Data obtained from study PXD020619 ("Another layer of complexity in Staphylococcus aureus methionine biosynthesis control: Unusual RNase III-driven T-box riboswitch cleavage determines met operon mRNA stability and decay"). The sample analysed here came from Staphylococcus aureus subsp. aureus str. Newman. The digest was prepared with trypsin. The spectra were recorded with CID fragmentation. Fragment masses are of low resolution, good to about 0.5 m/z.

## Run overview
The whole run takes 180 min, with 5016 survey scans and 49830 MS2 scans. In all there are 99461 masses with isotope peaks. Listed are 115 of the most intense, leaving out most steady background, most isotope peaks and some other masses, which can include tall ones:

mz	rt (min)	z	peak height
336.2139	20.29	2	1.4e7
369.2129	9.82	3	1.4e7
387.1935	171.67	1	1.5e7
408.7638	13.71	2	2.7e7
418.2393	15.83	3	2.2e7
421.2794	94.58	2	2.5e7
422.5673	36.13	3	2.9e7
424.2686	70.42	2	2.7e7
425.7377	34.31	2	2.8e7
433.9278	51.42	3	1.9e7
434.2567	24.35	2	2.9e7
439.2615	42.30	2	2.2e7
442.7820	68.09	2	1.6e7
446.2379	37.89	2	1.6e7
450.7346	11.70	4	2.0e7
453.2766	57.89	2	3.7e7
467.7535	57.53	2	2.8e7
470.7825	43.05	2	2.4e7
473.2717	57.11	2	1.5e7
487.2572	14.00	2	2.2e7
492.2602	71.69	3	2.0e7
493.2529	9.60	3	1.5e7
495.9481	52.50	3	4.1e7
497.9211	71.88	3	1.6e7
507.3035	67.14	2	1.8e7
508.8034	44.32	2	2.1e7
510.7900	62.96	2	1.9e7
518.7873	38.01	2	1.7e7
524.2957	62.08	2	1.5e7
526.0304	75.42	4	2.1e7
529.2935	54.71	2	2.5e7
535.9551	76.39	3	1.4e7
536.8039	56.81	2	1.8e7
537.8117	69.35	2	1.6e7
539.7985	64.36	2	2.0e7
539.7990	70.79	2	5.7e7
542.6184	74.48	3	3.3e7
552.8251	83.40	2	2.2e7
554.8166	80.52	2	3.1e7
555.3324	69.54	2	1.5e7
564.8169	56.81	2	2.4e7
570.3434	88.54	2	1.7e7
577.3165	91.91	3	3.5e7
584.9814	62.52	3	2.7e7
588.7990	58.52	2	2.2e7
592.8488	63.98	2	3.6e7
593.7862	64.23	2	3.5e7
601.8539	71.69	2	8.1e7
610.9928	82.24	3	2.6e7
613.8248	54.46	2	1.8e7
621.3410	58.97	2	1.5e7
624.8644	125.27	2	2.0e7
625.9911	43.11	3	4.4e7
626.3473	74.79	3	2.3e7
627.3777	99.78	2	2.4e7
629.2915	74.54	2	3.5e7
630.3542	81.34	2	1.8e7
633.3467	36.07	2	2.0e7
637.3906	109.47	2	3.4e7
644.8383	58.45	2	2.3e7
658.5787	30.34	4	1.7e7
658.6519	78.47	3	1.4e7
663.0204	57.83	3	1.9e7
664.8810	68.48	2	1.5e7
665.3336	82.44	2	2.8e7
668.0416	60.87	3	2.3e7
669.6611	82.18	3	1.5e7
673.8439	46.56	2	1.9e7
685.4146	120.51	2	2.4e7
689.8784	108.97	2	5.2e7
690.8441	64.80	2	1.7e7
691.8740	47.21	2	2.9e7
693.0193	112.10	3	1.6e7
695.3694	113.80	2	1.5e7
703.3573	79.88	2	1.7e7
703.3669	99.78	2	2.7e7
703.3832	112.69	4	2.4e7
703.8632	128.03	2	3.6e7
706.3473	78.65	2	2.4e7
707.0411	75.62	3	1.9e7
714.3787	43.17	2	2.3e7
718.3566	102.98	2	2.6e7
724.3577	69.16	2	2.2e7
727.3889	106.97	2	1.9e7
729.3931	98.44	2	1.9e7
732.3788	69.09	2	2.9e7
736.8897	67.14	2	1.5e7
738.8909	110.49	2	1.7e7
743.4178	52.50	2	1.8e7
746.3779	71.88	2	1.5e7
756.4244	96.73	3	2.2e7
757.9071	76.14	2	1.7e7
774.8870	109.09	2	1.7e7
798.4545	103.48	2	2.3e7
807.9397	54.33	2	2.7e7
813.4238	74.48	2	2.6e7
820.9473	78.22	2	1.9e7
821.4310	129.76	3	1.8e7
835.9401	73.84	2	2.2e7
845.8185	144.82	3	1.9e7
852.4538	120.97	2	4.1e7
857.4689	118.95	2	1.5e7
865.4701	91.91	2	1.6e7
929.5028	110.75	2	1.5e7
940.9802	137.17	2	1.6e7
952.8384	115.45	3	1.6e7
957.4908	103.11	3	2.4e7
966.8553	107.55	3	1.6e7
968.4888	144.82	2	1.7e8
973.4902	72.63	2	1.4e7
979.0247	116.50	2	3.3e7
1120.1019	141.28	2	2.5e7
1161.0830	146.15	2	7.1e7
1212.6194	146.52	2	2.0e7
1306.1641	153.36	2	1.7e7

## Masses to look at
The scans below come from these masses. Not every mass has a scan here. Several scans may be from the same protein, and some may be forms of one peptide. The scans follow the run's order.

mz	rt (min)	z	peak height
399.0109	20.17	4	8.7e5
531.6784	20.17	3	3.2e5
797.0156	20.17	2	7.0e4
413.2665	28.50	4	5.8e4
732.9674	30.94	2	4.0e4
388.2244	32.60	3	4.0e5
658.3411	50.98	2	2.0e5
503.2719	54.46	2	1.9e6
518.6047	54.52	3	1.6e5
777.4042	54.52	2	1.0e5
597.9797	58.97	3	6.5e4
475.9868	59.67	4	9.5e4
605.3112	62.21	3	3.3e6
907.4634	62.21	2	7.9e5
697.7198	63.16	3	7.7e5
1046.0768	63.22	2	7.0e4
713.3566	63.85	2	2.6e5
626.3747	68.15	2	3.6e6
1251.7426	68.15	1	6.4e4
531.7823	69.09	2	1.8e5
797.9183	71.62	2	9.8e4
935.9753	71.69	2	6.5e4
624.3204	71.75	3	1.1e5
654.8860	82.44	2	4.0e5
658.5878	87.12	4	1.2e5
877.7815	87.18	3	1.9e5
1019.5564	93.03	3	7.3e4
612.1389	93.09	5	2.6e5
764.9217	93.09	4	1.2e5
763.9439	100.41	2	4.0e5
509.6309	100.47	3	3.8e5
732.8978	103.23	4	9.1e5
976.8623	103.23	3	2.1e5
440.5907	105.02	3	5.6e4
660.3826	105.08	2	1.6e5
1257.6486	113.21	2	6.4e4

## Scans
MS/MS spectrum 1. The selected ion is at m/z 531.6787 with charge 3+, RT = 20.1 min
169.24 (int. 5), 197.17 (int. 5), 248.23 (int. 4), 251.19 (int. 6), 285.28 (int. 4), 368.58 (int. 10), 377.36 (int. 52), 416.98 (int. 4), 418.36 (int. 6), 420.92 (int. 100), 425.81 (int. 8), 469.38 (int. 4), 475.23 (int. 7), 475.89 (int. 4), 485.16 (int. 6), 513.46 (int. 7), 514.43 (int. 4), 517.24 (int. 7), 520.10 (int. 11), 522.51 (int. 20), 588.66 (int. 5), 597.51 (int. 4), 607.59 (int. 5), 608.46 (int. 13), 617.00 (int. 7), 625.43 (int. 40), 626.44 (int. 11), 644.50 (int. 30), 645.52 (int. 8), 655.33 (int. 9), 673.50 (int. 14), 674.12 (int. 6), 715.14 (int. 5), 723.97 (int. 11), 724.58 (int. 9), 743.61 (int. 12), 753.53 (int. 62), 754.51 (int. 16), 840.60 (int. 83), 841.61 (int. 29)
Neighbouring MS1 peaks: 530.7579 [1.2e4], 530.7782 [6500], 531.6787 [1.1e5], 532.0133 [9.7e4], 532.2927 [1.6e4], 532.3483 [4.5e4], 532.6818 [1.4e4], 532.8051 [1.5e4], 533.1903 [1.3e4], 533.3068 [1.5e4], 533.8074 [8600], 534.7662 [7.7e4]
Candidate: KRPATAKPVLLGITK, high
Protein: DNA-directed RNA polymerase subunit beta' (rpoC, P60284)
Labelled peaks: 420.92 (y8++); 840.60 (y8); 753.53 (b7); 377.36 (b7++); 625.43 (b6); 644.50 (y6); 841.61 (y8 13C); 754.51 (b7 13C); 673.50 (b13++); 743.61 (y7); 723.97 (b14++ or y14-H2O++); 655.33 (y13++); 425.81 (b8++); 645.52 (y6 13C); 617.00 (b12++); 513.46 (y5-H2O); 418.36 (y4); 485.16 (y9++); 588.66 (b11++); 715.14 (b14-H2O++); 248.23 (y2); 285.28 (b2)

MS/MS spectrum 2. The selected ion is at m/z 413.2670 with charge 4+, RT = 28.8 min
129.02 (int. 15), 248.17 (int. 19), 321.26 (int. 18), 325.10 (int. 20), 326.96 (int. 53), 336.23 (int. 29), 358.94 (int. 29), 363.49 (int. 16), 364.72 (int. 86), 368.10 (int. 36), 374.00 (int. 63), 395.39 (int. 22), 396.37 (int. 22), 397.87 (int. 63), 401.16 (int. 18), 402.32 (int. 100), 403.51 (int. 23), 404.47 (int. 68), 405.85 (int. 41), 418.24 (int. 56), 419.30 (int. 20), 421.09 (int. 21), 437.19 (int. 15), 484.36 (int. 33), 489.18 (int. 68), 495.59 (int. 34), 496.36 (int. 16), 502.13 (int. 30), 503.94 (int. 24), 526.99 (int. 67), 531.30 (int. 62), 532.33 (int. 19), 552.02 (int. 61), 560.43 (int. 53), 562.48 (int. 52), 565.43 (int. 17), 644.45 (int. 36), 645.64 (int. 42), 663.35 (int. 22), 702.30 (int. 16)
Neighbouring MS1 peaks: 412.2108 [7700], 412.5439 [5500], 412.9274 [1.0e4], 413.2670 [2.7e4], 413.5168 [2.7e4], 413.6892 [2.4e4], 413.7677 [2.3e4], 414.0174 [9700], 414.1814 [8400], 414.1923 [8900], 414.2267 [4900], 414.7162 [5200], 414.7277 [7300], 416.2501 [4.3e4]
Candidate: (cam)-KRPATAKPVLLGITK, low / K(cam)RPATAKPVLLGITK, very low / KRPATAK(cam)PVLLGITK, very low
Protein: DNA-directed RNA polymerase subunit beta' (rpoC, P60284), if the peptide is right
Labelled peaks (top candidate): 489.18 (y14+++); 374.00 (b10+++); 531.30 (y5); 418.24 (y4); 560.43 (b10++); 645.64 (b12++); 405.85 (b7++); 644.45 (y6); 502.13 (b14+++); 503.94 (b9++); 421.09 (y8++); 419.30 (y4 13C); 325.10 (b2-NH3); 532.33 (y5 13C); 248.17 (y2); 401.16 (y4-NH3); 702.30 (b13++); 129.02 (y1-H2O); 437.19 (y13+++)

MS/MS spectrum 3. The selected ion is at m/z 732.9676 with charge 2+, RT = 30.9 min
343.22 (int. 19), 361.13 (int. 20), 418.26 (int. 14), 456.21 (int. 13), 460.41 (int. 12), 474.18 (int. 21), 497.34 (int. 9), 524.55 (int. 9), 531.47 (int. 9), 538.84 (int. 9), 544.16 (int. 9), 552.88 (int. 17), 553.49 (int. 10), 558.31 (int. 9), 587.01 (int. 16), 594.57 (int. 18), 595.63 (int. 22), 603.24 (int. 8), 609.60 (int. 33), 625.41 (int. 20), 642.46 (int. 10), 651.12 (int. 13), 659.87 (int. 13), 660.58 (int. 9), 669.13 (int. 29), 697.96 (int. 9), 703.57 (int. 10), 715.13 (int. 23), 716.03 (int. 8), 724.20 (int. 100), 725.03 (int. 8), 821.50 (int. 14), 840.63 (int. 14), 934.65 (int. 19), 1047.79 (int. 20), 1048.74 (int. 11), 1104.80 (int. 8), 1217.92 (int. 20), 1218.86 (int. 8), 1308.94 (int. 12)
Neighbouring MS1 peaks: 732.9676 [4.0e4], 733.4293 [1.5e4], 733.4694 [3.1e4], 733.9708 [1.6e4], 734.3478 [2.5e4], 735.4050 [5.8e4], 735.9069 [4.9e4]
Compared with scan 1, this peptide measures about 128.09 Da lighter. Recurring here: scan 1's y4 and y8. Moved by the same mass, divided by the ion's charge: scan 1's b6 to 497.34 (b5 here), b7 to 625.41 (b6 here), b11++ to 524.55 (b10++ here), b13++ to 609.60 (b12++ here).
Candidate: RPATAKPVLLGITK, high
Protein: DNA-directed RNA polymerase subunit beta' (rpoC, P60284)
Labelled peaks: 724.20 (p-H2O++); 609.60 (b12++); 1047.79 (b10); 361.13 (y3); 1217.92 (b12); 625.41 (b6); 934.65 (b9); 343.22 (y3-H2O); 418.26 (y4); 840.63 (y8); 821.50 (b8); 1308.94 (y13); 1048.74 (b10 13C); 497.34 (b5); 531.47 (y5); 524.55 (b10++); 1218.86 (b12 13C); 1104.80 (b11)

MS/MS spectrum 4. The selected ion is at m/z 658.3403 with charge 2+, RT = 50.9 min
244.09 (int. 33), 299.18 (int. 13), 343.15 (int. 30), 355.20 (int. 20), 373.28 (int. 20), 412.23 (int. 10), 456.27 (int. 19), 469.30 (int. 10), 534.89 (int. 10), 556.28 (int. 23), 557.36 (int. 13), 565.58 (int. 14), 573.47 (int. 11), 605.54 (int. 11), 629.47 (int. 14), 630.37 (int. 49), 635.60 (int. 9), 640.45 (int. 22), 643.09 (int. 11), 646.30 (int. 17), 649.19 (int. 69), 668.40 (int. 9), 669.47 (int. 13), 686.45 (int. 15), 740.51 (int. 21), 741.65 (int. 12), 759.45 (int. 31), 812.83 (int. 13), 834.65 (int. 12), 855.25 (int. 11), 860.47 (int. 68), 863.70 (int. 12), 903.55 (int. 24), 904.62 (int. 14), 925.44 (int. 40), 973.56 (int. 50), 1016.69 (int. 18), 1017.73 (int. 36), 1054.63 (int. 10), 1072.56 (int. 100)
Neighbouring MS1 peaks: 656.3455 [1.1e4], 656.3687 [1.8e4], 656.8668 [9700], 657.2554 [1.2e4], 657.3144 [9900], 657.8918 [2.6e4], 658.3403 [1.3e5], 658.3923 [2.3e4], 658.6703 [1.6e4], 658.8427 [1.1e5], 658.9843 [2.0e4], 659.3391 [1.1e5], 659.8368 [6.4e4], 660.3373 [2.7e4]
Candidate: unidentified

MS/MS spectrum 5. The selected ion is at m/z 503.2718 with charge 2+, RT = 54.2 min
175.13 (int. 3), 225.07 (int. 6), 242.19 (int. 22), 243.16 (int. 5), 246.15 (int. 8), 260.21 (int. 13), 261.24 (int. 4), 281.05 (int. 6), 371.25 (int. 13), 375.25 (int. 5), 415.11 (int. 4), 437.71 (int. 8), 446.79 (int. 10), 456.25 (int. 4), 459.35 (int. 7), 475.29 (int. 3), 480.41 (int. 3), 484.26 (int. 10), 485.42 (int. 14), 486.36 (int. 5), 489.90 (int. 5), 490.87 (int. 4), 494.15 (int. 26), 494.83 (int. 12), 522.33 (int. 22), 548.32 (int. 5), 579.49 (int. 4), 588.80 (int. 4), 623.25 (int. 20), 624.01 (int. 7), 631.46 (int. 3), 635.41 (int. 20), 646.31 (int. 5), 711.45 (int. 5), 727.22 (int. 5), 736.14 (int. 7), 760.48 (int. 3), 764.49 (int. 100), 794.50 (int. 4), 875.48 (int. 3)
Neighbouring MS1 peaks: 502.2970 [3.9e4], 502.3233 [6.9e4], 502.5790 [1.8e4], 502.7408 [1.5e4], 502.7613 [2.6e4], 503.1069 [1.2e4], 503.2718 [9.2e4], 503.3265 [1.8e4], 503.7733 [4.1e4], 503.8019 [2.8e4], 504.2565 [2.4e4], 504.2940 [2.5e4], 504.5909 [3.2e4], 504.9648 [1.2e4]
Candidate: IQEIFEAR, high
Protein: DNA-directed RNA polymerase subunit beta' (rpoC, P60284)
Labelled peaks: 764.49 (y6); 494.15 (p-H2O++); 242.19 (b2); 522.33 (y4); 635.41 (y5); 371.25 (b3); 446.79 (y7++); 484.26 (b4); 246.15 (y2); 375.25 (y3); 175.13 (y1); 631.46 (b5); 875.48 (y7-NH3); 760.48 (b6)

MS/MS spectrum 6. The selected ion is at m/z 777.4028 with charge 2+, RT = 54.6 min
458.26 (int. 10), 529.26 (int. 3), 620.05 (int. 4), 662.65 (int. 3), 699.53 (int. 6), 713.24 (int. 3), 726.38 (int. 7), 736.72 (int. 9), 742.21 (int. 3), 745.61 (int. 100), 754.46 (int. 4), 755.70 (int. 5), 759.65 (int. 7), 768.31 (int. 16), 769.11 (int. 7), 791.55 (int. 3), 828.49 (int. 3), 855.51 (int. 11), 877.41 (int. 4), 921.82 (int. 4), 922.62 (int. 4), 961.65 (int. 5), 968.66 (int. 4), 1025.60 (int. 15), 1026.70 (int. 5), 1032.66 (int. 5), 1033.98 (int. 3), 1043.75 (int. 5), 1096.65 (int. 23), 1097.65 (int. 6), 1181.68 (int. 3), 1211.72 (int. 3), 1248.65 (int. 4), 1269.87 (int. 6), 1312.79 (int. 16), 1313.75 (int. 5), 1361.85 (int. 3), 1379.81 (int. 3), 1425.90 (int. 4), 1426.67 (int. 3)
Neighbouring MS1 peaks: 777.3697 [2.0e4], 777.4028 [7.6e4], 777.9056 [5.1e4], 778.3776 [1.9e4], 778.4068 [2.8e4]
Candidate: KITDAGIEQM(ox)YIR, high
Protein: DNA-directed RNA polymerase subunit beta' (rpoC, P60284)
Labelled peaks: 1096.65 (y9); 768.31 (p-H2O++); 1312.79 (y11); 1025.60 (y8); 855.51 (y6); 458.26 (b4); 726.38 (y5); 699.53 (b7); 1097.65 (y9 13C); 1026.70 (y8 13C); 1313.75 (y11 13C); 1425.90 (y12); 968.66 (y7); 1248.65 (b11-H2O); 828.49 (b8); 529.26 (b5); 1379.81 (b12); 1211.72 (y10); 1361.85 (b12-H2O)

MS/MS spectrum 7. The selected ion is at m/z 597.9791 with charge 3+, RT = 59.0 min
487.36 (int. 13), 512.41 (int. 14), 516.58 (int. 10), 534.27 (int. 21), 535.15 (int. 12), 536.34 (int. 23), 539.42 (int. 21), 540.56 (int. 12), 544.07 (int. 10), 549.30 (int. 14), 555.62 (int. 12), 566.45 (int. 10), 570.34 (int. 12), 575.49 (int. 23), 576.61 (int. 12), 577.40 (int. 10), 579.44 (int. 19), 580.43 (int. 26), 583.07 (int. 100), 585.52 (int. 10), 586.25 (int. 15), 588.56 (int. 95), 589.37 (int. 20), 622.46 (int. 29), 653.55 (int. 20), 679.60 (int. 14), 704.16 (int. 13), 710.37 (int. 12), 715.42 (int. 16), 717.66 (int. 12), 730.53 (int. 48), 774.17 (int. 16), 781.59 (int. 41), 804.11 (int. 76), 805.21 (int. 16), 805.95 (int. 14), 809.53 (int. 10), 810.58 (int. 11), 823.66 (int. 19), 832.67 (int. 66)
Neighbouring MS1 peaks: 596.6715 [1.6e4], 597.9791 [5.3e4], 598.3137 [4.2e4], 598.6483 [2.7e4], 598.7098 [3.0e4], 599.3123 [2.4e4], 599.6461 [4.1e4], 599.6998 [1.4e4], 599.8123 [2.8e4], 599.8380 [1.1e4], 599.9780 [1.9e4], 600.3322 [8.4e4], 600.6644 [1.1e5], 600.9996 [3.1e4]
Candidate: (cam)-AGFTDRKEDIDQLVK, fairly high
Protein: Carbamoyl phosphate synthase small chain (carA, P63729)
Labelled peaks: 804.11 (y13++); 832.67 (y14++); 730.53 (y12++); 622.46 (y10++); 539.42 (b9++); 653.55 (b11++); 823.66 (b14++ or y14-H2O++); 715.42 (y6); 774.17 (b13++); 549.30 (b5); 487.36 (y4); 717.66 (b12++)

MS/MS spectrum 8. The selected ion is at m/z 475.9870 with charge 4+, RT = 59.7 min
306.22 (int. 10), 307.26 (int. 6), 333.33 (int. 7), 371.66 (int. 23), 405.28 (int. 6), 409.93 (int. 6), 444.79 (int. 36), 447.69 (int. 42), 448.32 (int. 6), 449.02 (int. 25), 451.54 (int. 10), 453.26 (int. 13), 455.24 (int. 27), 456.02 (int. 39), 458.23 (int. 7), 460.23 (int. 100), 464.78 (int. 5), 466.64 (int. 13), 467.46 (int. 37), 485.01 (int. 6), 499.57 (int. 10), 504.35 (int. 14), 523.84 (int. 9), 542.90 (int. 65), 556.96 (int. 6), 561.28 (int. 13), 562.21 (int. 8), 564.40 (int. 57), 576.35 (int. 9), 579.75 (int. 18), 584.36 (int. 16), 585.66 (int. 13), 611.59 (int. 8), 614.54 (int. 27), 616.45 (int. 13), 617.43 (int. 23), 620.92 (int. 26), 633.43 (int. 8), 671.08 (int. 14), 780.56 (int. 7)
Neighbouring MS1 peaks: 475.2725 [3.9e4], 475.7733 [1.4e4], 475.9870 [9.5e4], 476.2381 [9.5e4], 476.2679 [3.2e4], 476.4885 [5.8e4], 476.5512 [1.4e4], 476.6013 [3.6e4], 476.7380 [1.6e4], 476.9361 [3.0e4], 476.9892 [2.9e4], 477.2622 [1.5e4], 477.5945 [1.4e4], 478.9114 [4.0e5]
Candidate: M(ox)QGVEIDDKHVEVMVR, high
Protein: DNA-directed RNA polymerase subunit beta' (rpoC, P60284)
Labelled peaks: 542.90 (y14+++); 447.69 (y11+++); 614.54 (y10++); 371.66 (y9+++); 504.35 (y4); 671.08 (y11++); 561.28 (b5); 585.66 (b10++ or y15+++); 499.57 (y8++); 523.84 (y13+++); 576.35 (b10-H2O++ or b15+++); 633.43 (y5); 409.93 (y10+++); 556.96 (y9++); 405.28 (y3)

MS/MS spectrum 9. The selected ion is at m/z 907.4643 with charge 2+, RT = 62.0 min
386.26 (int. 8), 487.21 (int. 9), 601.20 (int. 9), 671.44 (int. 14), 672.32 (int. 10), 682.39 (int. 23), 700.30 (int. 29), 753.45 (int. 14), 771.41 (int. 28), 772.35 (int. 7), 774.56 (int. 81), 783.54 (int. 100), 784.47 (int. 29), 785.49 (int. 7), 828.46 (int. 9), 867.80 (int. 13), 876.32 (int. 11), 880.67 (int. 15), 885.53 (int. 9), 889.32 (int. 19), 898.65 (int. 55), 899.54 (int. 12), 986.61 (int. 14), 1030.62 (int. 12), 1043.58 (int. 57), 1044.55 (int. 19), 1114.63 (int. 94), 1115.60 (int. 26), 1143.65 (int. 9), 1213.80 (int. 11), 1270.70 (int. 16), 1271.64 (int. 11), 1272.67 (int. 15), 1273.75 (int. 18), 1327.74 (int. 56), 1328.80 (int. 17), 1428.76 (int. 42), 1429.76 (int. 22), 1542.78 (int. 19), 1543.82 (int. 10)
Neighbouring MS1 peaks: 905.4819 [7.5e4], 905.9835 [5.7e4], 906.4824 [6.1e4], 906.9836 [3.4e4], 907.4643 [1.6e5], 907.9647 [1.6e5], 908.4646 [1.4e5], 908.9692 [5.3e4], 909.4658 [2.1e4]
Candidate: TFHTGGVAGSDITQGLPR, high
Protein: DNA-directed RNA polymerase subunit beta' (rpoC, P60284)
Labelled peaks: 783.54 (y16++); 1114.63 (y11); 774.56 (y16-H2O++); 1043.58 (y10); 1327.74 (y14); 898.65 (p-H2O++); 1428.76 (y15); 700.30 (b7); 784.47 (y7); 771.41 (b8); 1115.60 (y11 13C); 682.39 (b7-H2O); 1044.55 (y10 13C); 1542.78 (b16); 1328.80 (y14 13C); 1270.70 (y13); 986.61 (y9); 671.44 (y6); 753.45 (b8-H2O); 1030.62 (b11); 899.54 (y8); 1271.64 (y13 13C); 1213.80 (y12); 1543.82 (b16 13C); 828.46 (b9); 487.21 (b4); 601.20 (b6); 1143.65 (b12); 386.26 (b3); 785.49 (y7 13C); 772.35 (b8 13C)

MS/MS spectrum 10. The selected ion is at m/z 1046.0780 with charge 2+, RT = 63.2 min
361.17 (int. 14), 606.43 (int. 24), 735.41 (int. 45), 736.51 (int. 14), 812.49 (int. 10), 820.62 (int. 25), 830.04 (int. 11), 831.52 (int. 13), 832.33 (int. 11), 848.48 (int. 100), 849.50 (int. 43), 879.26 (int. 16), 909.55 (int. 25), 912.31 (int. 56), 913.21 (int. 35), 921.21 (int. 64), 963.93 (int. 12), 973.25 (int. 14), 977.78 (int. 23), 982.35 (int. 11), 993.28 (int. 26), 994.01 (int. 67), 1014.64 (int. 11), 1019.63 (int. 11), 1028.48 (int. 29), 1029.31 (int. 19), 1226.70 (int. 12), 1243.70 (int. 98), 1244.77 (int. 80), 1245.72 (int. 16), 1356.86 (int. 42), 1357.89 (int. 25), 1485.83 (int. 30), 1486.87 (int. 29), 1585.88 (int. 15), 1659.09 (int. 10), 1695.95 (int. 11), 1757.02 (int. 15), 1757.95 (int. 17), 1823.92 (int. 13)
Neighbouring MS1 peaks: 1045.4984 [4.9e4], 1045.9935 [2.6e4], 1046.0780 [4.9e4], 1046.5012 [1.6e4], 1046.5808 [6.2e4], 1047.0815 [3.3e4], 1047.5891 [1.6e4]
Candidate: HLQQVELPKNEVEIVSTK, fairly high
Protein: Carbamoyl phosphate synthase small chain (carA, P63729)
Labelled peaks: 848.48 (b7); 1243.70 (y11); 1244.77 (y11 13C); 921.21 (y16++); 735.41 (b6); 849.50 (b7 13C); 1356.86 (y12); 1485.83 (y13); 1486.87 (y13 13C); 820.62 (a7 or b14-H2O++); 1357.89 (y12 13C); 606.43 (b5); 977.78 (y17++); 1757.95 (b15 13C); 879.26 (b15++); 1757.02 (b15); 736.51 (b6 13C); 973.25 (b17++); 361.17 (b3-H2O); 831.52 (b7-NH3); 1823.92 (y16-NH3); 1226.70 (y11-NH3); 1695.95 (y15-NH3)

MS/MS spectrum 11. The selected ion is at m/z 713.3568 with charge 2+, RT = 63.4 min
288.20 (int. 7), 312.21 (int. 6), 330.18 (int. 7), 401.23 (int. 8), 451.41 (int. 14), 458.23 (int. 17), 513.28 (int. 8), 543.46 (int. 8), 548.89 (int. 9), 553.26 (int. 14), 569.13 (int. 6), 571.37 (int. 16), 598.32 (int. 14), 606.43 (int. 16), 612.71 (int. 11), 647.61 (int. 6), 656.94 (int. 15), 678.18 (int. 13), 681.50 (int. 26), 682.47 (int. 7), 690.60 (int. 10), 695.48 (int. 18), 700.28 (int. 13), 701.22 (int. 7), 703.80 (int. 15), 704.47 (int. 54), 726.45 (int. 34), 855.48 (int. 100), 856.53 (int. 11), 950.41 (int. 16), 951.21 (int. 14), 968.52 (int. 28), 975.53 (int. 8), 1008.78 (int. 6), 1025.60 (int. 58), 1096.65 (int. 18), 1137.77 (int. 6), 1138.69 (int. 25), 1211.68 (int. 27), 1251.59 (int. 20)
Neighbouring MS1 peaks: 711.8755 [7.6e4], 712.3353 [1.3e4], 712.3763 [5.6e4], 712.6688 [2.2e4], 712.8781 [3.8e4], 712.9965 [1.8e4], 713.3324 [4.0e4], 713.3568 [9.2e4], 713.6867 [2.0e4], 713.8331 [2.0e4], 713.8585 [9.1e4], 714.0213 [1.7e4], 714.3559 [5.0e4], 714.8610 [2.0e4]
Relative to scan 6, the neutral mass is about 128.09 Da lighter. Recurring here: that scan's y5, y6, y7, y8, y9 and y10. Shifted by that mass: scan 6's b4 to 330.18 (b3 here), b5 to 401.23 (b4 here), b7 to 571.37 (b6 here), b8 to 700.28 (b7 here), b12 to 1251.59 (b11 here).
Candidate: ITDAGIEQM(ox)YIR, high
Protein: DNA-directed RNA polymerase subunit beta' (rpoC, P60284)
Labelled peaks: 855.48 (y6); 1025.60 (y8); 704.47 (p-H2O++); 726.45 (y5); 968.52 (y7); 1211.68 (y10); 1138.69 (b10); 1251.59 (b11); 1096.65 (y9); 458.23 (b5); 571.37 (b6); 606.43 (y10++); 656.94 (y11++); 598.32 (y4); 451.41 (y3); 700.28 (b7); 856.53 (y6 13C); 548.89 (y9++); 975.53 (b9); 513.28 (y8++); 401.23 (b4); 288.20 (y2); 701.22 (b7 13C); 330.18 (b3); 312.21 (b3-H2O)

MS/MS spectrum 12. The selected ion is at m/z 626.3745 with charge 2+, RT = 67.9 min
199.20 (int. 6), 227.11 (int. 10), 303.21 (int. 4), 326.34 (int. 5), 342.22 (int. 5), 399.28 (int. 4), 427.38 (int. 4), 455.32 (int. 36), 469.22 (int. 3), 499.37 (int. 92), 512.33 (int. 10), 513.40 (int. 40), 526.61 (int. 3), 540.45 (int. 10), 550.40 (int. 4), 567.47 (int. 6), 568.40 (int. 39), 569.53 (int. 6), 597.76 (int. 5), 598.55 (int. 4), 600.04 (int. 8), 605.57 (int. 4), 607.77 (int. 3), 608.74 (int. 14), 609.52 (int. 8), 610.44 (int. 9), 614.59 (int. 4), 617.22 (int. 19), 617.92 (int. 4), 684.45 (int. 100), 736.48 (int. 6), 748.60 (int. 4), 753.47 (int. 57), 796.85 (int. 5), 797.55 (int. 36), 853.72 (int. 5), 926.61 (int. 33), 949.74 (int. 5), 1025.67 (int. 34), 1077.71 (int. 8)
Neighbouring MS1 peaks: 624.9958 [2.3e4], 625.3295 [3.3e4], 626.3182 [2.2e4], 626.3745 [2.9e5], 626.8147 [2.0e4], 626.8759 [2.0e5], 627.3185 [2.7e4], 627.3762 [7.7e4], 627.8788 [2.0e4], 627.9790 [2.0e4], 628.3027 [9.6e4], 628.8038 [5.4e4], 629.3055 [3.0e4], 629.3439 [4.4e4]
Candidate: IIVEIGQPVQR, high
Protein: DNA-directed RNA polymerase subunit beta' (rpoC, P60284)
Labelled peaks: 684.45 (y6); 499.37 (y4); 753.47 (b7); 513.40 (y9++); 568.40 (b5); 797.55 (y7); 455.32 (b4); 1025.67 (y9); 926.61 (y8); 617.22 (p-H2O++); 227.11 (b2); 540.45 (a5); 610.44 (y5-NH3); 1077.71 (b10); 736.48 (b7-NH3); 569.53 (b5 13C); 199.20 (a2); 949.74 (b9); 326.34 (b3); 427.38 (a4); 550.40 (b5-H2O); 303.21 (y2); 399.28 (y7++)

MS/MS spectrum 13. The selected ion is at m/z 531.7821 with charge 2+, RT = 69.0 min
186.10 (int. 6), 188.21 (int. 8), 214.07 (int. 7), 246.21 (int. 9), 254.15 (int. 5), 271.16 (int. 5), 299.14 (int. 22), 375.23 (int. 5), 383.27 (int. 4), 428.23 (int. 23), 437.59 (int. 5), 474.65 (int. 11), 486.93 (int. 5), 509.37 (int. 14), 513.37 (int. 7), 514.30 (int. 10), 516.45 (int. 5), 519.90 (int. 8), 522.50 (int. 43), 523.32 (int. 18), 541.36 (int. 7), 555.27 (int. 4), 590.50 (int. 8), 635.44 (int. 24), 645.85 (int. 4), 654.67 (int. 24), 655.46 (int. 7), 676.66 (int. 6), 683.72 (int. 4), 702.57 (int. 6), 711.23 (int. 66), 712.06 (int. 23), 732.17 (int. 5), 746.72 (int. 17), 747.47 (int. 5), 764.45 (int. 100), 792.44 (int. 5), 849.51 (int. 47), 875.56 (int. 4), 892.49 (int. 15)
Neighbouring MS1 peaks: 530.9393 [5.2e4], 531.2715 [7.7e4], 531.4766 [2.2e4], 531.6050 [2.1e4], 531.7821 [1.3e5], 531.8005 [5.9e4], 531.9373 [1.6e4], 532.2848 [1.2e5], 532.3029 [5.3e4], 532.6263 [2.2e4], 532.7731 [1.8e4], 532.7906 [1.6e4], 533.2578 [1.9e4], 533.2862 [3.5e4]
Compared with scan 5, this peptide measures about 57.02 Da heavier. Recurring here: that scan's y2, y3, y5 and y6. Moved by the same mass: that scan's b2 to 299.14, b3 to 428.23, b4 to 541.36.
Candidate: (cam)-IQEIFEAR, medium
Protein: DNA-directed RNA polymerase subunit beta' (rpoC, P60284), if the peptide is right
Labelled peaks: 764.45 (y6); 635.44 (y5); 428.23 (b3); 299.14 (b2); 892.49 (y7); 246.21 (y2); 513.37 (a4); 541.36 (b4); 375.23 (y3); 271.16 (a2); 747.47 (y6-NH3); 875.56 (y7-NH3)

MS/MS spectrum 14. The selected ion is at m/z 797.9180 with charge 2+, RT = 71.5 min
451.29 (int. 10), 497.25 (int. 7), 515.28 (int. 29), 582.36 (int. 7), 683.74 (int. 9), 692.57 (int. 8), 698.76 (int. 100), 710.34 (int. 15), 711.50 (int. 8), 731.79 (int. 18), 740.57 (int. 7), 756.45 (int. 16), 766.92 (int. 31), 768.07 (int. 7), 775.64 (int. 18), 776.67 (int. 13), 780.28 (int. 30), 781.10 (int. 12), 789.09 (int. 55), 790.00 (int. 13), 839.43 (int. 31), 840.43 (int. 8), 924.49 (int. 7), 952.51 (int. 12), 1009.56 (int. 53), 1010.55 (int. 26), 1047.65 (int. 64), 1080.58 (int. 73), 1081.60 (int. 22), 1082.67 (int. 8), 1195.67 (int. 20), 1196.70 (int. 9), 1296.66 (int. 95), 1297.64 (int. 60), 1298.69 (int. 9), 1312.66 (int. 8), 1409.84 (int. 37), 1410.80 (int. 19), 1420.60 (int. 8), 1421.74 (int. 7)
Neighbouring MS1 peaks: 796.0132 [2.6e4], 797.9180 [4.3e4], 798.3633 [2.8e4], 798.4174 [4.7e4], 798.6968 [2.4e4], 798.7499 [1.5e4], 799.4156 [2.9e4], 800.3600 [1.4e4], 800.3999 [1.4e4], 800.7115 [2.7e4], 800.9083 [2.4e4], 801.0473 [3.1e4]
Candidate: (cam)-KITDAGIEQMYIR, medium / K(cam)ITDAGIEQMYIR, very low
Protein: DNA-directed RNA polymerase subunit beta' (rpoC, P60284)
Labelled peaks (top candidate): 1296.66 (y11); 1080.58 (y9); 1297.64 (y11 13C); 789.09 (p-H2O++); 1009.56 (y8); 1409.84 (y12); 839.43 (y6); 515.28 (b4); 1010.55 (y8 13C); 1081.60 (y9 13C); 1195.67 (y10); 1410.80 (y12 13C); 756.45 (b7); 710.34 (y5); 952.51 (y7); 451.29 (y3); 1196.70 (y10 13C); 840.43 (y6 13C); 711.50 (y5 13C); 1420.60 (b12); 1421.74 (b12 13C); 582.36 (y4); 497.25 (b4-H2O)

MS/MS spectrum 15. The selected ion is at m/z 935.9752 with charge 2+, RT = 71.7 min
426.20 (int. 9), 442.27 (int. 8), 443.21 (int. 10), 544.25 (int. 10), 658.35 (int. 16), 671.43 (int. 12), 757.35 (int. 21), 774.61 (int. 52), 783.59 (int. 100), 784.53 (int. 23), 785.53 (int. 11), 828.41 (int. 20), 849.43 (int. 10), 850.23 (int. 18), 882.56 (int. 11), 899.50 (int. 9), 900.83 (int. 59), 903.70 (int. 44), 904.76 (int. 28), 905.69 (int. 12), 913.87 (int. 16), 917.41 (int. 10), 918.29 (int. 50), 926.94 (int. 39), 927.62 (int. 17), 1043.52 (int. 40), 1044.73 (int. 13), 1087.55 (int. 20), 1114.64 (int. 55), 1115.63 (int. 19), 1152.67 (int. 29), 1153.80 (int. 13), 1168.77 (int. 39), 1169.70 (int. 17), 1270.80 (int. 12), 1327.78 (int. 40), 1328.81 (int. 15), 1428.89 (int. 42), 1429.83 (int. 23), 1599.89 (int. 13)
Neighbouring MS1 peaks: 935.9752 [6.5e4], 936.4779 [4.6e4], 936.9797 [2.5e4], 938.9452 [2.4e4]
Against scan 9, this peptide measures about 57.02 Da heavier. Recurring here: scan 9's y7, y8, y10, y11, y13, y14, y15 and y16++. Shifted by that mass: scan 9's b3 to 443.21, b4 to 544.25, b6 to 658.35, b7 to 757.35, b8 to 828.41.
Candidate: (cam)-TFHTGGVAGSDITQGLPR, medium
Protein: DNA-directed RNA polymerase subunit beta' (rpoC, P60284), if the peptide is right
Labelled peaks: 783.59 (y16++); 1114.64 (y11); 774.61 (y16-H2O++); 1428.89 (y15); 1327.78 (y14); 1043.52 (y10); 926.94 (p-H2O++); 1429.83 (y15 13C); 784.53 (y7); 757.35 (b7); 1087.55 (b11); 828.41 (b8); 1115.63 (y11 13C); 658.35 (b6); 1328.81 (y14 13C); 1599.89 (b16); 1270.80 (y13); 671.43 (y6); 882.56 (y8-NH3); 785.53 (y7 13C); 443.21 (b3); 544.25 (b4); 899.50 (y8); 426.20 (b3-NH3); 442.27 (y4)

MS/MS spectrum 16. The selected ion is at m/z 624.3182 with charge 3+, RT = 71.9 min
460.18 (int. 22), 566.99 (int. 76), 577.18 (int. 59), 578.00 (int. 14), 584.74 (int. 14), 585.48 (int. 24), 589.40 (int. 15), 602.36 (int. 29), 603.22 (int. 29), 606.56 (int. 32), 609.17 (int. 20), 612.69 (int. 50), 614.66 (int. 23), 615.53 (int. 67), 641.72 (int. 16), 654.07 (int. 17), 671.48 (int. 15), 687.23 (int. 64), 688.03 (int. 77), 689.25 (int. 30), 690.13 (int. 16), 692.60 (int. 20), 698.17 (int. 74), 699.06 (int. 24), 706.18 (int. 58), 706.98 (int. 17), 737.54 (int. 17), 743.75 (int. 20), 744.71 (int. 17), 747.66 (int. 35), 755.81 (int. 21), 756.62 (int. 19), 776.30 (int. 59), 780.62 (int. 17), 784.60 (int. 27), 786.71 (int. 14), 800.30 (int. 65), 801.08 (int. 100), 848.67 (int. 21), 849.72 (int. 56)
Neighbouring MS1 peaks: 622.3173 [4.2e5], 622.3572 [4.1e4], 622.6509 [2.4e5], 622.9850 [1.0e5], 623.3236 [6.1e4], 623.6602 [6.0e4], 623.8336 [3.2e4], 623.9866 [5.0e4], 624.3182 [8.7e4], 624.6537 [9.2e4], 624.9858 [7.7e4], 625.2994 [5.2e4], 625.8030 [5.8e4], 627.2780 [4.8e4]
Candidate: (cam)-TFHTGGVAGSDITQGLPR, very low / TFH(cam)TGGVAGSDITQGLPR, very low
Protein: DNA-directed RNA polymerase subunit beta' (rpoC, P60284), if the peptide is right
Labelled peaks (top candidate): 800.30 (b16++); 784.60 (y7); 743.75 (b15++); 671.48 (y6)

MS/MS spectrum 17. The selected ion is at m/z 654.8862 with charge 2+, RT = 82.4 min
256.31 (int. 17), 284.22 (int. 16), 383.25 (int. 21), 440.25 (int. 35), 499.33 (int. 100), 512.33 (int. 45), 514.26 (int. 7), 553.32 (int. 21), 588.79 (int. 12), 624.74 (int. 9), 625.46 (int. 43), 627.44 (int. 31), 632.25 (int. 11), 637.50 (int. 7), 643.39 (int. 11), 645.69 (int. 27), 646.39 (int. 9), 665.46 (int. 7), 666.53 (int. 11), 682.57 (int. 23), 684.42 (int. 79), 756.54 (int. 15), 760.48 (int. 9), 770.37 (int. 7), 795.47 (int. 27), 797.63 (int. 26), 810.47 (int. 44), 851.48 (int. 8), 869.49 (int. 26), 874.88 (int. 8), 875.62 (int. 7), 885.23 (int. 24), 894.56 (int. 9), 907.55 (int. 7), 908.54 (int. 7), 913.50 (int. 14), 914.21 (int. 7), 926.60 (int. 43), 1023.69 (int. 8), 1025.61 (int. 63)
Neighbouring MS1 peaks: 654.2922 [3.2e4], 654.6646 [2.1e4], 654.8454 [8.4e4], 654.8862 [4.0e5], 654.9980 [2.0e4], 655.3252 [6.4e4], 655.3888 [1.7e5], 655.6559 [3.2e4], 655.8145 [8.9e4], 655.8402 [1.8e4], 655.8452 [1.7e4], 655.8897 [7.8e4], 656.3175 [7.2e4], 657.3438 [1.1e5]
Against scan 12, this peptide measures about 57.02 Da heavier. Shared peaks include that scan's y4, y6, y7, y8 and y9. Shifted by that mass: that scan's b2 to 284.22, b3 to 383.25, b4 to 512.33, b5 to 625.46, b7 to 810.47.
Candidate: (cam)-IIVEIGQPVQR, medium
Protein: DNA-directed RNA polymerase subunit beta' (rpoC, P60284), if the peptide is right
Labelled peaks: 499.33 (y4); 684.42 (y6); 1025.61 (y9); 512.33 (b4); 810.47 (b7); 926.60 (y8); 625.46 (b5); 627.44 (y5); 797.63 (y7); 682.57 (b6); 383.25 (b3); 256.31 (a2); 284.22 (b2); 908.54 (y8-H2O); 665.46 (b6-NH3); 907.55 (b8)

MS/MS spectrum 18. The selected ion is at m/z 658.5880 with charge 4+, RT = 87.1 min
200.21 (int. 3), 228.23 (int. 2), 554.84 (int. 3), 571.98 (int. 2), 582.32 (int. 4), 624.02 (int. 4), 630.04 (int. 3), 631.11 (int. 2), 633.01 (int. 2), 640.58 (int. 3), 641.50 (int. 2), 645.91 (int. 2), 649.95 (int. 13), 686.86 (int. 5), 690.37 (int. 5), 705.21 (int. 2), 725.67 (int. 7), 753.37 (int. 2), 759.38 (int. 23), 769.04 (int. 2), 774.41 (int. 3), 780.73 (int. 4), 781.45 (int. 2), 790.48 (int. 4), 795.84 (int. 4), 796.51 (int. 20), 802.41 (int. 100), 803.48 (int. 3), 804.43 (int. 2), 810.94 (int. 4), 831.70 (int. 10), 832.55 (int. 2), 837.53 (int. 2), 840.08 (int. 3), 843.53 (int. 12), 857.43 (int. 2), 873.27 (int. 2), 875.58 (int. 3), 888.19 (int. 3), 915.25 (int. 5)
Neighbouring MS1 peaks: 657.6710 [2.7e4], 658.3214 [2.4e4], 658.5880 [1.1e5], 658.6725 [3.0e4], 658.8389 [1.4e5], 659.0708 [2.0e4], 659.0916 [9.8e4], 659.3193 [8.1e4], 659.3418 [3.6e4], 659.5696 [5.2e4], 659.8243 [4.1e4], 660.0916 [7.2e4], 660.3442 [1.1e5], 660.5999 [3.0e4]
Candidate: NLETGKVDITSQNHGYAIDIDSLK, fairly high
Protein: Carbamoyl phosphate synthase small chain (carA, P63729)
Labelled peaks: 802.41 (y22+++); 759.38 (y21+++); 796.51 (y22-H2O+++ or y22-NH3+++); 831.70 (y15++); 690.37 (y6); 888.19 (y16++); 200.21 (a2); 228.23 (b2)

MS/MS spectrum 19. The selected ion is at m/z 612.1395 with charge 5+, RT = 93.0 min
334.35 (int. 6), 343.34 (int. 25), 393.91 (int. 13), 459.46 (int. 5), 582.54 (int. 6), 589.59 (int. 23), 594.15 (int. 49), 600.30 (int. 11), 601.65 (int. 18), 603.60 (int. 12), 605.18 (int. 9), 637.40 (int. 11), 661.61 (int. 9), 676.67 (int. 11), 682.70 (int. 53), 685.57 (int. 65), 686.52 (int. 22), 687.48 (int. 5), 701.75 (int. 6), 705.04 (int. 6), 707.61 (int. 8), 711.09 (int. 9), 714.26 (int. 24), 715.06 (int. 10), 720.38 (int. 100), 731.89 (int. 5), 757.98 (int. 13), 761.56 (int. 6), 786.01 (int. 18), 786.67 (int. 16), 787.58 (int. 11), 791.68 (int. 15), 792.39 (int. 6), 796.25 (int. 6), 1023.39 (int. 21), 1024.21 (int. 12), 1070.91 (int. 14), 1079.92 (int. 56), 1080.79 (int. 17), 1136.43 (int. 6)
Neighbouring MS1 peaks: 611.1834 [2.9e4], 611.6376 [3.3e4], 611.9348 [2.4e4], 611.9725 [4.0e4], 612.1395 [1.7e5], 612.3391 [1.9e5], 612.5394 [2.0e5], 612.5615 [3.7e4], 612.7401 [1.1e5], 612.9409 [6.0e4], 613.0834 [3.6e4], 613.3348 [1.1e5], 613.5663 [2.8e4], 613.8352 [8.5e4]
Candidate: ETIRHPETDEIIIRPDELITPEIAKK, fairly high
Protein: DNA-directed RNA polymerase subunit beta' (rpoC, P60284)
Labelled peaks: 720.38 (b18+++); 685.57 (y6); 1079.92 (b18++); 682.70 (b17+++); 343.34 (y6++); 686.52 (y6 13C); 1023.39 (b17++); 786.67 (y7); 791.68 (b20+++); 1070.91 (b18-H2O++); 757.98 (b19+++); 393.91 (y7++); 637.40 (b5); 605.18 (b10++); 661.61 (b11++); 1136.43 (b19++); 459.46 (y4)

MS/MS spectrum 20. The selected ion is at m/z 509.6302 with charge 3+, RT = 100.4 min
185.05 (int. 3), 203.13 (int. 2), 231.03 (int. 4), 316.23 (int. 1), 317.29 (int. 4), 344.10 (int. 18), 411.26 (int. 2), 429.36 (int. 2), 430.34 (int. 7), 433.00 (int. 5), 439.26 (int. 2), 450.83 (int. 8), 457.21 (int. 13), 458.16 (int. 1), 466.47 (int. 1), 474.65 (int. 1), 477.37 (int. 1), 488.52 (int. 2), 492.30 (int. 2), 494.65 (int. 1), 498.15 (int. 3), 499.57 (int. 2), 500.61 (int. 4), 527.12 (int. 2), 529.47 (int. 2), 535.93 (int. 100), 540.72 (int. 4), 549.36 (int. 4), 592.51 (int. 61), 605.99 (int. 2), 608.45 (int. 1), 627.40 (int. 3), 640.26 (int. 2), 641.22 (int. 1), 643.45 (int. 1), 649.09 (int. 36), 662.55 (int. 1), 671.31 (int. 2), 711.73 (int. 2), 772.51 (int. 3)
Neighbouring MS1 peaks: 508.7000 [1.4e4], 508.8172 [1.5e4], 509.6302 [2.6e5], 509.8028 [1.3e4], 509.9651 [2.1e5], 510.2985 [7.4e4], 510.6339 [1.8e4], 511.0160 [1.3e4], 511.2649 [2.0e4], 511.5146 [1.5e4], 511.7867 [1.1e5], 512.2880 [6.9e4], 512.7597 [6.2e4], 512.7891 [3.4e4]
Candidate: DDLLGLKENVIIGK, high
Protein: DNA-directed RNA polymerase subunit beta' (rpoC, P60284)
Labelled peaks: 535.93 (y10++); 592.51 (y11++); 649.09 (y12++); 344.10 (b3); 457.21 (b4); 450.83 (y8++); 430.34 (y4); 231.03 (b2); 549.36 (b10++); 317.29 (y3); 627.40 (b6); 772.51 (y7); 439.26 (b4-H2O); 458.16 (b4 13C)

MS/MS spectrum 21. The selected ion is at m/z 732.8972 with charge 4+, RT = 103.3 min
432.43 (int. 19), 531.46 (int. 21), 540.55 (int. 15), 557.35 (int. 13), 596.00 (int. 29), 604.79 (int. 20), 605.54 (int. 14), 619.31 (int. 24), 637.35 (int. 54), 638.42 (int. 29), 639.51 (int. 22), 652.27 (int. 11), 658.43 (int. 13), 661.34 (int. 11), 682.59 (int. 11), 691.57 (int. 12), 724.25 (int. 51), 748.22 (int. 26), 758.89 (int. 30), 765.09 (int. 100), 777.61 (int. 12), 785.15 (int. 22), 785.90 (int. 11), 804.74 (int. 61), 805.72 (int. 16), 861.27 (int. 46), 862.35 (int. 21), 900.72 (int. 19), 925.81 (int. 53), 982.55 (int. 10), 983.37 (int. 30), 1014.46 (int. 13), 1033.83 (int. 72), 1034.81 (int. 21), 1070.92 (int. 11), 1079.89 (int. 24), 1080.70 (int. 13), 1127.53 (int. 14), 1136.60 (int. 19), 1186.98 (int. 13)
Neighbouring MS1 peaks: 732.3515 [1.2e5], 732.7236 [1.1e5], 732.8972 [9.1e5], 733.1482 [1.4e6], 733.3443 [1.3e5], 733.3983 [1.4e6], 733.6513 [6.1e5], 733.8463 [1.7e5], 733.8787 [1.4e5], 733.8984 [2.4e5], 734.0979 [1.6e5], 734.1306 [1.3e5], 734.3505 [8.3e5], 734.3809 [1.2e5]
Relative to scan 19, this peptide measures about 128.10 Da lighter. Recurring here: that scan's b5, b10++, b11++, b18++ and b19++. Shifted by that mass: scan 19's y6 to 557.35 (y5 here), y7 to 658.43 (y6 here).
Candidate: ETIRHPETDEIIIRPDELITPEIAK, high
Protein: DNA-directed RNA polymerase subunit beta' (rpoC, P60284)
Labelled peaks: 765.09 (y20+++); 1033.83 (y18++); 804.74 (y14++); 637.35 (b5); 925.81 (y16++); 861.27 (y15++); 983.37 (y17++); 638.42 (b5 13C); 748.22 (y13++); 619.31 (b5-H2O); 1079.89 (b18++); 604.79 (b10++); 432.43 (b7++); 1136.60 (b19++); 540.55 (b9++); 557.35 (y5); 1186.98 (b20++); 658.43 (y6); 691.57 (y12++); 682.59 (b17+++ or y12-H2O++); 661.34 (b11++)

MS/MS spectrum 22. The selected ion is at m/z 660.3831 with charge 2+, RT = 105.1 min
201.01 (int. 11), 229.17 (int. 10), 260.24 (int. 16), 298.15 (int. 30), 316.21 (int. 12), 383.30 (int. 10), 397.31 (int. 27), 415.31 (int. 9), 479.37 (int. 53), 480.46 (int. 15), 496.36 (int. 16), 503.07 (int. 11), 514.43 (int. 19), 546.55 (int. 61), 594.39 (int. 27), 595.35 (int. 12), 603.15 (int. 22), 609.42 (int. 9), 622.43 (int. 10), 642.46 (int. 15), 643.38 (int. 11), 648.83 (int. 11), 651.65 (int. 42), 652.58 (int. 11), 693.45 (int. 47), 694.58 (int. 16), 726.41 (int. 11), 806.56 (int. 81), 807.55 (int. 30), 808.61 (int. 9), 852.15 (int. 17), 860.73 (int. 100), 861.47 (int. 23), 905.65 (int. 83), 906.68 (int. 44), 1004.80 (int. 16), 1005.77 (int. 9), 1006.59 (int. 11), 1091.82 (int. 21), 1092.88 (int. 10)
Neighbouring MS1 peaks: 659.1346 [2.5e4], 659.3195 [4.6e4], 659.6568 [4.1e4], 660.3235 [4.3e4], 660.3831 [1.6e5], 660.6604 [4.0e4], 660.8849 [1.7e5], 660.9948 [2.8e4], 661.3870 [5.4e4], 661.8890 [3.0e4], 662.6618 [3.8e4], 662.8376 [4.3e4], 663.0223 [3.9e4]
Candidate: DLSVVLVDFGKK, high
Protein: Carbamoyl phosphate synthase small chain (carA, P63729)
Labelled peaks: 905.65 (y8); 806.56 (y7); 546.55 (y10++); 479.37 (y4); 693.45 (y6); 906.68 (y8 13C); 651.65 (p-H2O++); 807.55 (y7 13C); 298.15 (b3-H2O); 594.39 (y5); 397.31 (b4-H2O); 603.15 (y11++); 1091.82 (y10); 514.43 (b5); 496.36 (b5-H2O); 694.58 (y6 13C); 1004.80 (y9); 480.46 (y4 13C); 316.21 (b3); 595.35 (y5 13C); 726.41 (b7); 503.07 (y9++); 1092.88 (y10 13C); 229.17 (b2); 415.31 (b4); 1005.77 (y9 13C); 609.42 (b6-H2O)

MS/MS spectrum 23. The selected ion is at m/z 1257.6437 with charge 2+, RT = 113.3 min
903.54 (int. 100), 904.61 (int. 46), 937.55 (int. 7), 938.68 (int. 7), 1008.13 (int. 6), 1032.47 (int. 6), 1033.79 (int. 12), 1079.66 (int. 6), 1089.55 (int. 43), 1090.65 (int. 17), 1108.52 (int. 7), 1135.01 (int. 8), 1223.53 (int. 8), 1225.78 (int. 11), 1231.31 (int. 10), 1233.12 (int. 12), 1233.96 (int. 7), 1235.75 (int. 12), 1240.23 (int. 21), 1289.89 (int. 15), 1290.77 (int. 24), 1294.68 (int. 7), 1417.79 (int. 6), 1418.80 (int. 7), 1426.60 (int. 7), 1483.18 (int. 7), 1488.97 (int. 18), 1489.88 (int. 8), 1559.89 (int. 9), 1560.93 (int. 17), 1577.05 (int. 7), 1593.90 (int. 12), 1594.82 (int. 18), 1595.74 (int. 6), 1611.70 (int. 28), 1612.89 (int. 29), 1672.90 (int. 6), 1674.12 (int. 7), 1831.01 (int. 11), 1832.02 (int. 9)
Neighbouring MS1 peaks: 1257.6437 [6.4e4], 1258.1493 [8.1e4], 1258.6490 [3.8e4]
Candidate: VEVGEAVGTIAAQSIGEPGTQLTMR, fairly high
Protein: DNA-directed RNA polymerase subunit beta' (rpoC, P60284)
Labelled peaks: 903.54 (y8); 904.61 (y8 13C); 1089.55 (y10); 1612.89 (b17 13C); 1611.70 (b17); 1488.97 (y14); 1594.82 (b17-NH3); 1090.65 (y10 13C); 1289.89 (y12); 1593.90 (b17-H2O); 1831.01 (y18); 1225.78 (b13); 1832.02 (y18 13C); 1559.89 (y15); 1489.88 (y14 13C); 937.55 (b10-H2O); 1294.68 (b14-H2O); 1079.66 (b12-H2O); 1672.90 (y16); 1595.74 (b17-NH3 13C); 1417.79 (y13); 1032.47 (y9)

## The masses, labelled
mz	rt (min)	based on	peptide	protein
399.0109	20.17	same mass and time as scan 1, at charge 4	KRPATAKPVLLGITK	rpoC
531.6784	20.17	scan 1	KRPATAKPVLLGITK	rpoC
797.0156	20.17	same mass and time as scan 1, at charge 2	KRPATAKPVLLGITK	rpoC
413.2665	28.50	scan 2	(cam)-KRPATAKPVLLGITK (only a guess)	rpoC, if the peptide is right
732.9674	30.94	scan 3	RPATAKPVLLGITK	rpoC
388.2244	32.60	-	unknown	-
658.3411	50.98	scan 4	unknown	-
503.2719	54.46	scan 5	IQEIFEAR	rpoC
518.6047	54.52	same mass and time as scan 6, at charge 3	KITDAGIEQM(ox)YIR	rpoC
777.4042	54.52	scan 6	KITDAGIEQM(ox)YIR	rpoC
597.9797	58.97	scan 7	(cam)-AGFTDRKEDIDQLVK	carA
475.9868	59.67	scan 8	M(ox)QGVEIDDKHVEVMVR	rpoC
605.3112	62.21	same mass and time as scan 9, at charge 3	TFHTGGVAGSDITQGLPR	rpoC
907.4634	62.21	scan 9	TFHTGGVAGSDITQGLPR	rpoC
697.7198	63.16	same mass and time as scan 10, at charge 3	HLQQVELPKNEVEIVSTK	carA
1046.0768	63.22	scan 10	HLQQVELPKNEVEIVSTK	carA
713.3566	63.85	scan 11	ITDAGIEQM(ox)YIR	rpoC
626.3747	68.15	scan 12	IIVEIGQPVQR	rpoC
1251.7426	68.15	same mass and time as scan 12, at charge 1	IIVEIGQPVQR	rpoC
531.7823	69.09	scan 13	(cam)-IQEIFEAR (uncertain)	rpoC, if the peptide is right
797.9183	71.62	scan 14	(cam)-KITDAGIEQMYIR (site uncertain)	rpoC
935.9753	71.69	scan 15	(cam)-TFHTGGVAGSDITQGLPR (uncertain)	rpoC, if the peptide is right
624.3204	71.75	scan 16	(cam)-TFHTGGVAGSDITQGLPR (only a guess)	rpoC, if the peptide is right
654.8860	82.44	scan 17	(cam)-IIVEIGQPVQR (uncertain)	rpoC, if the peptide is right
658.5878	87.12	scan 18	NLETGKVDITSQNHGYAIDIDSLK	carA
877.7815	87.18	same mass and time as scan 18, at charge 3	NLETGKVDITSQNHGYAIDIDSLK	carA
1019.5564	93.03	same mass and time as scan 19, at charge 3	ETIRHPETDEIIIRPDELITPEIAKK	rpoC
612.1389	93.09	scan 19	ETIRHPETDEIIIRPDELITPEIAKK	rpoC
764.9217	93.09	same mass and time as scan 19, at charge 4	ETIRHPETDEIIIRPDELITPEIAKK	rpoC
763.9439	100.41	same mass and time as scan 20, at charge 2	DDLLGLKENVIIGK	rpoC
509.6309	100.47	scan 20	DDLLGLKENVIIGK	rpoC
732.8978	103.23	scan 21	ETIRHPETDEIIIRPDELITPEIAK	rpoC
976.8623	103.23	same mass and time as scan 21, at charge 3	ETIRHPETDEIIIRPDELITPEIAK	rpoC
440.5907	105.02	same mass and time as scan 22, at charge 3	DLSVVLVDFGKK	carA
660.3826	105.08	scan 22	DLSVVLVDFGKK	carA
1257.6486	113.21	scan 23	VEVGEAVGTIAAQSIGEPGTQLTMR	rpoC

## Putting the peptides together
- Scans 1, 3, 5, 6, 8, 9, 11, 12, 14, 19, 20, 21 and 23: 12 peptides of DNA-directed RNA polymerase subunit beta' (rpoC, P60284). These scans cover residues 854-891, 917-967, 1014-1024, 1061-1076, 1115-1129 and 1160-1173 of its 1207 residues. Scans 2, 13, 15, 16 and 17 may belong here too.
- Scans 7, 10, 18 and 22: 4 peptides of Carbamoyl phosphate synthase small chain (carA, P63729). These scans cover residues 130-162, 171-182 and 278-301 of its 366 residues.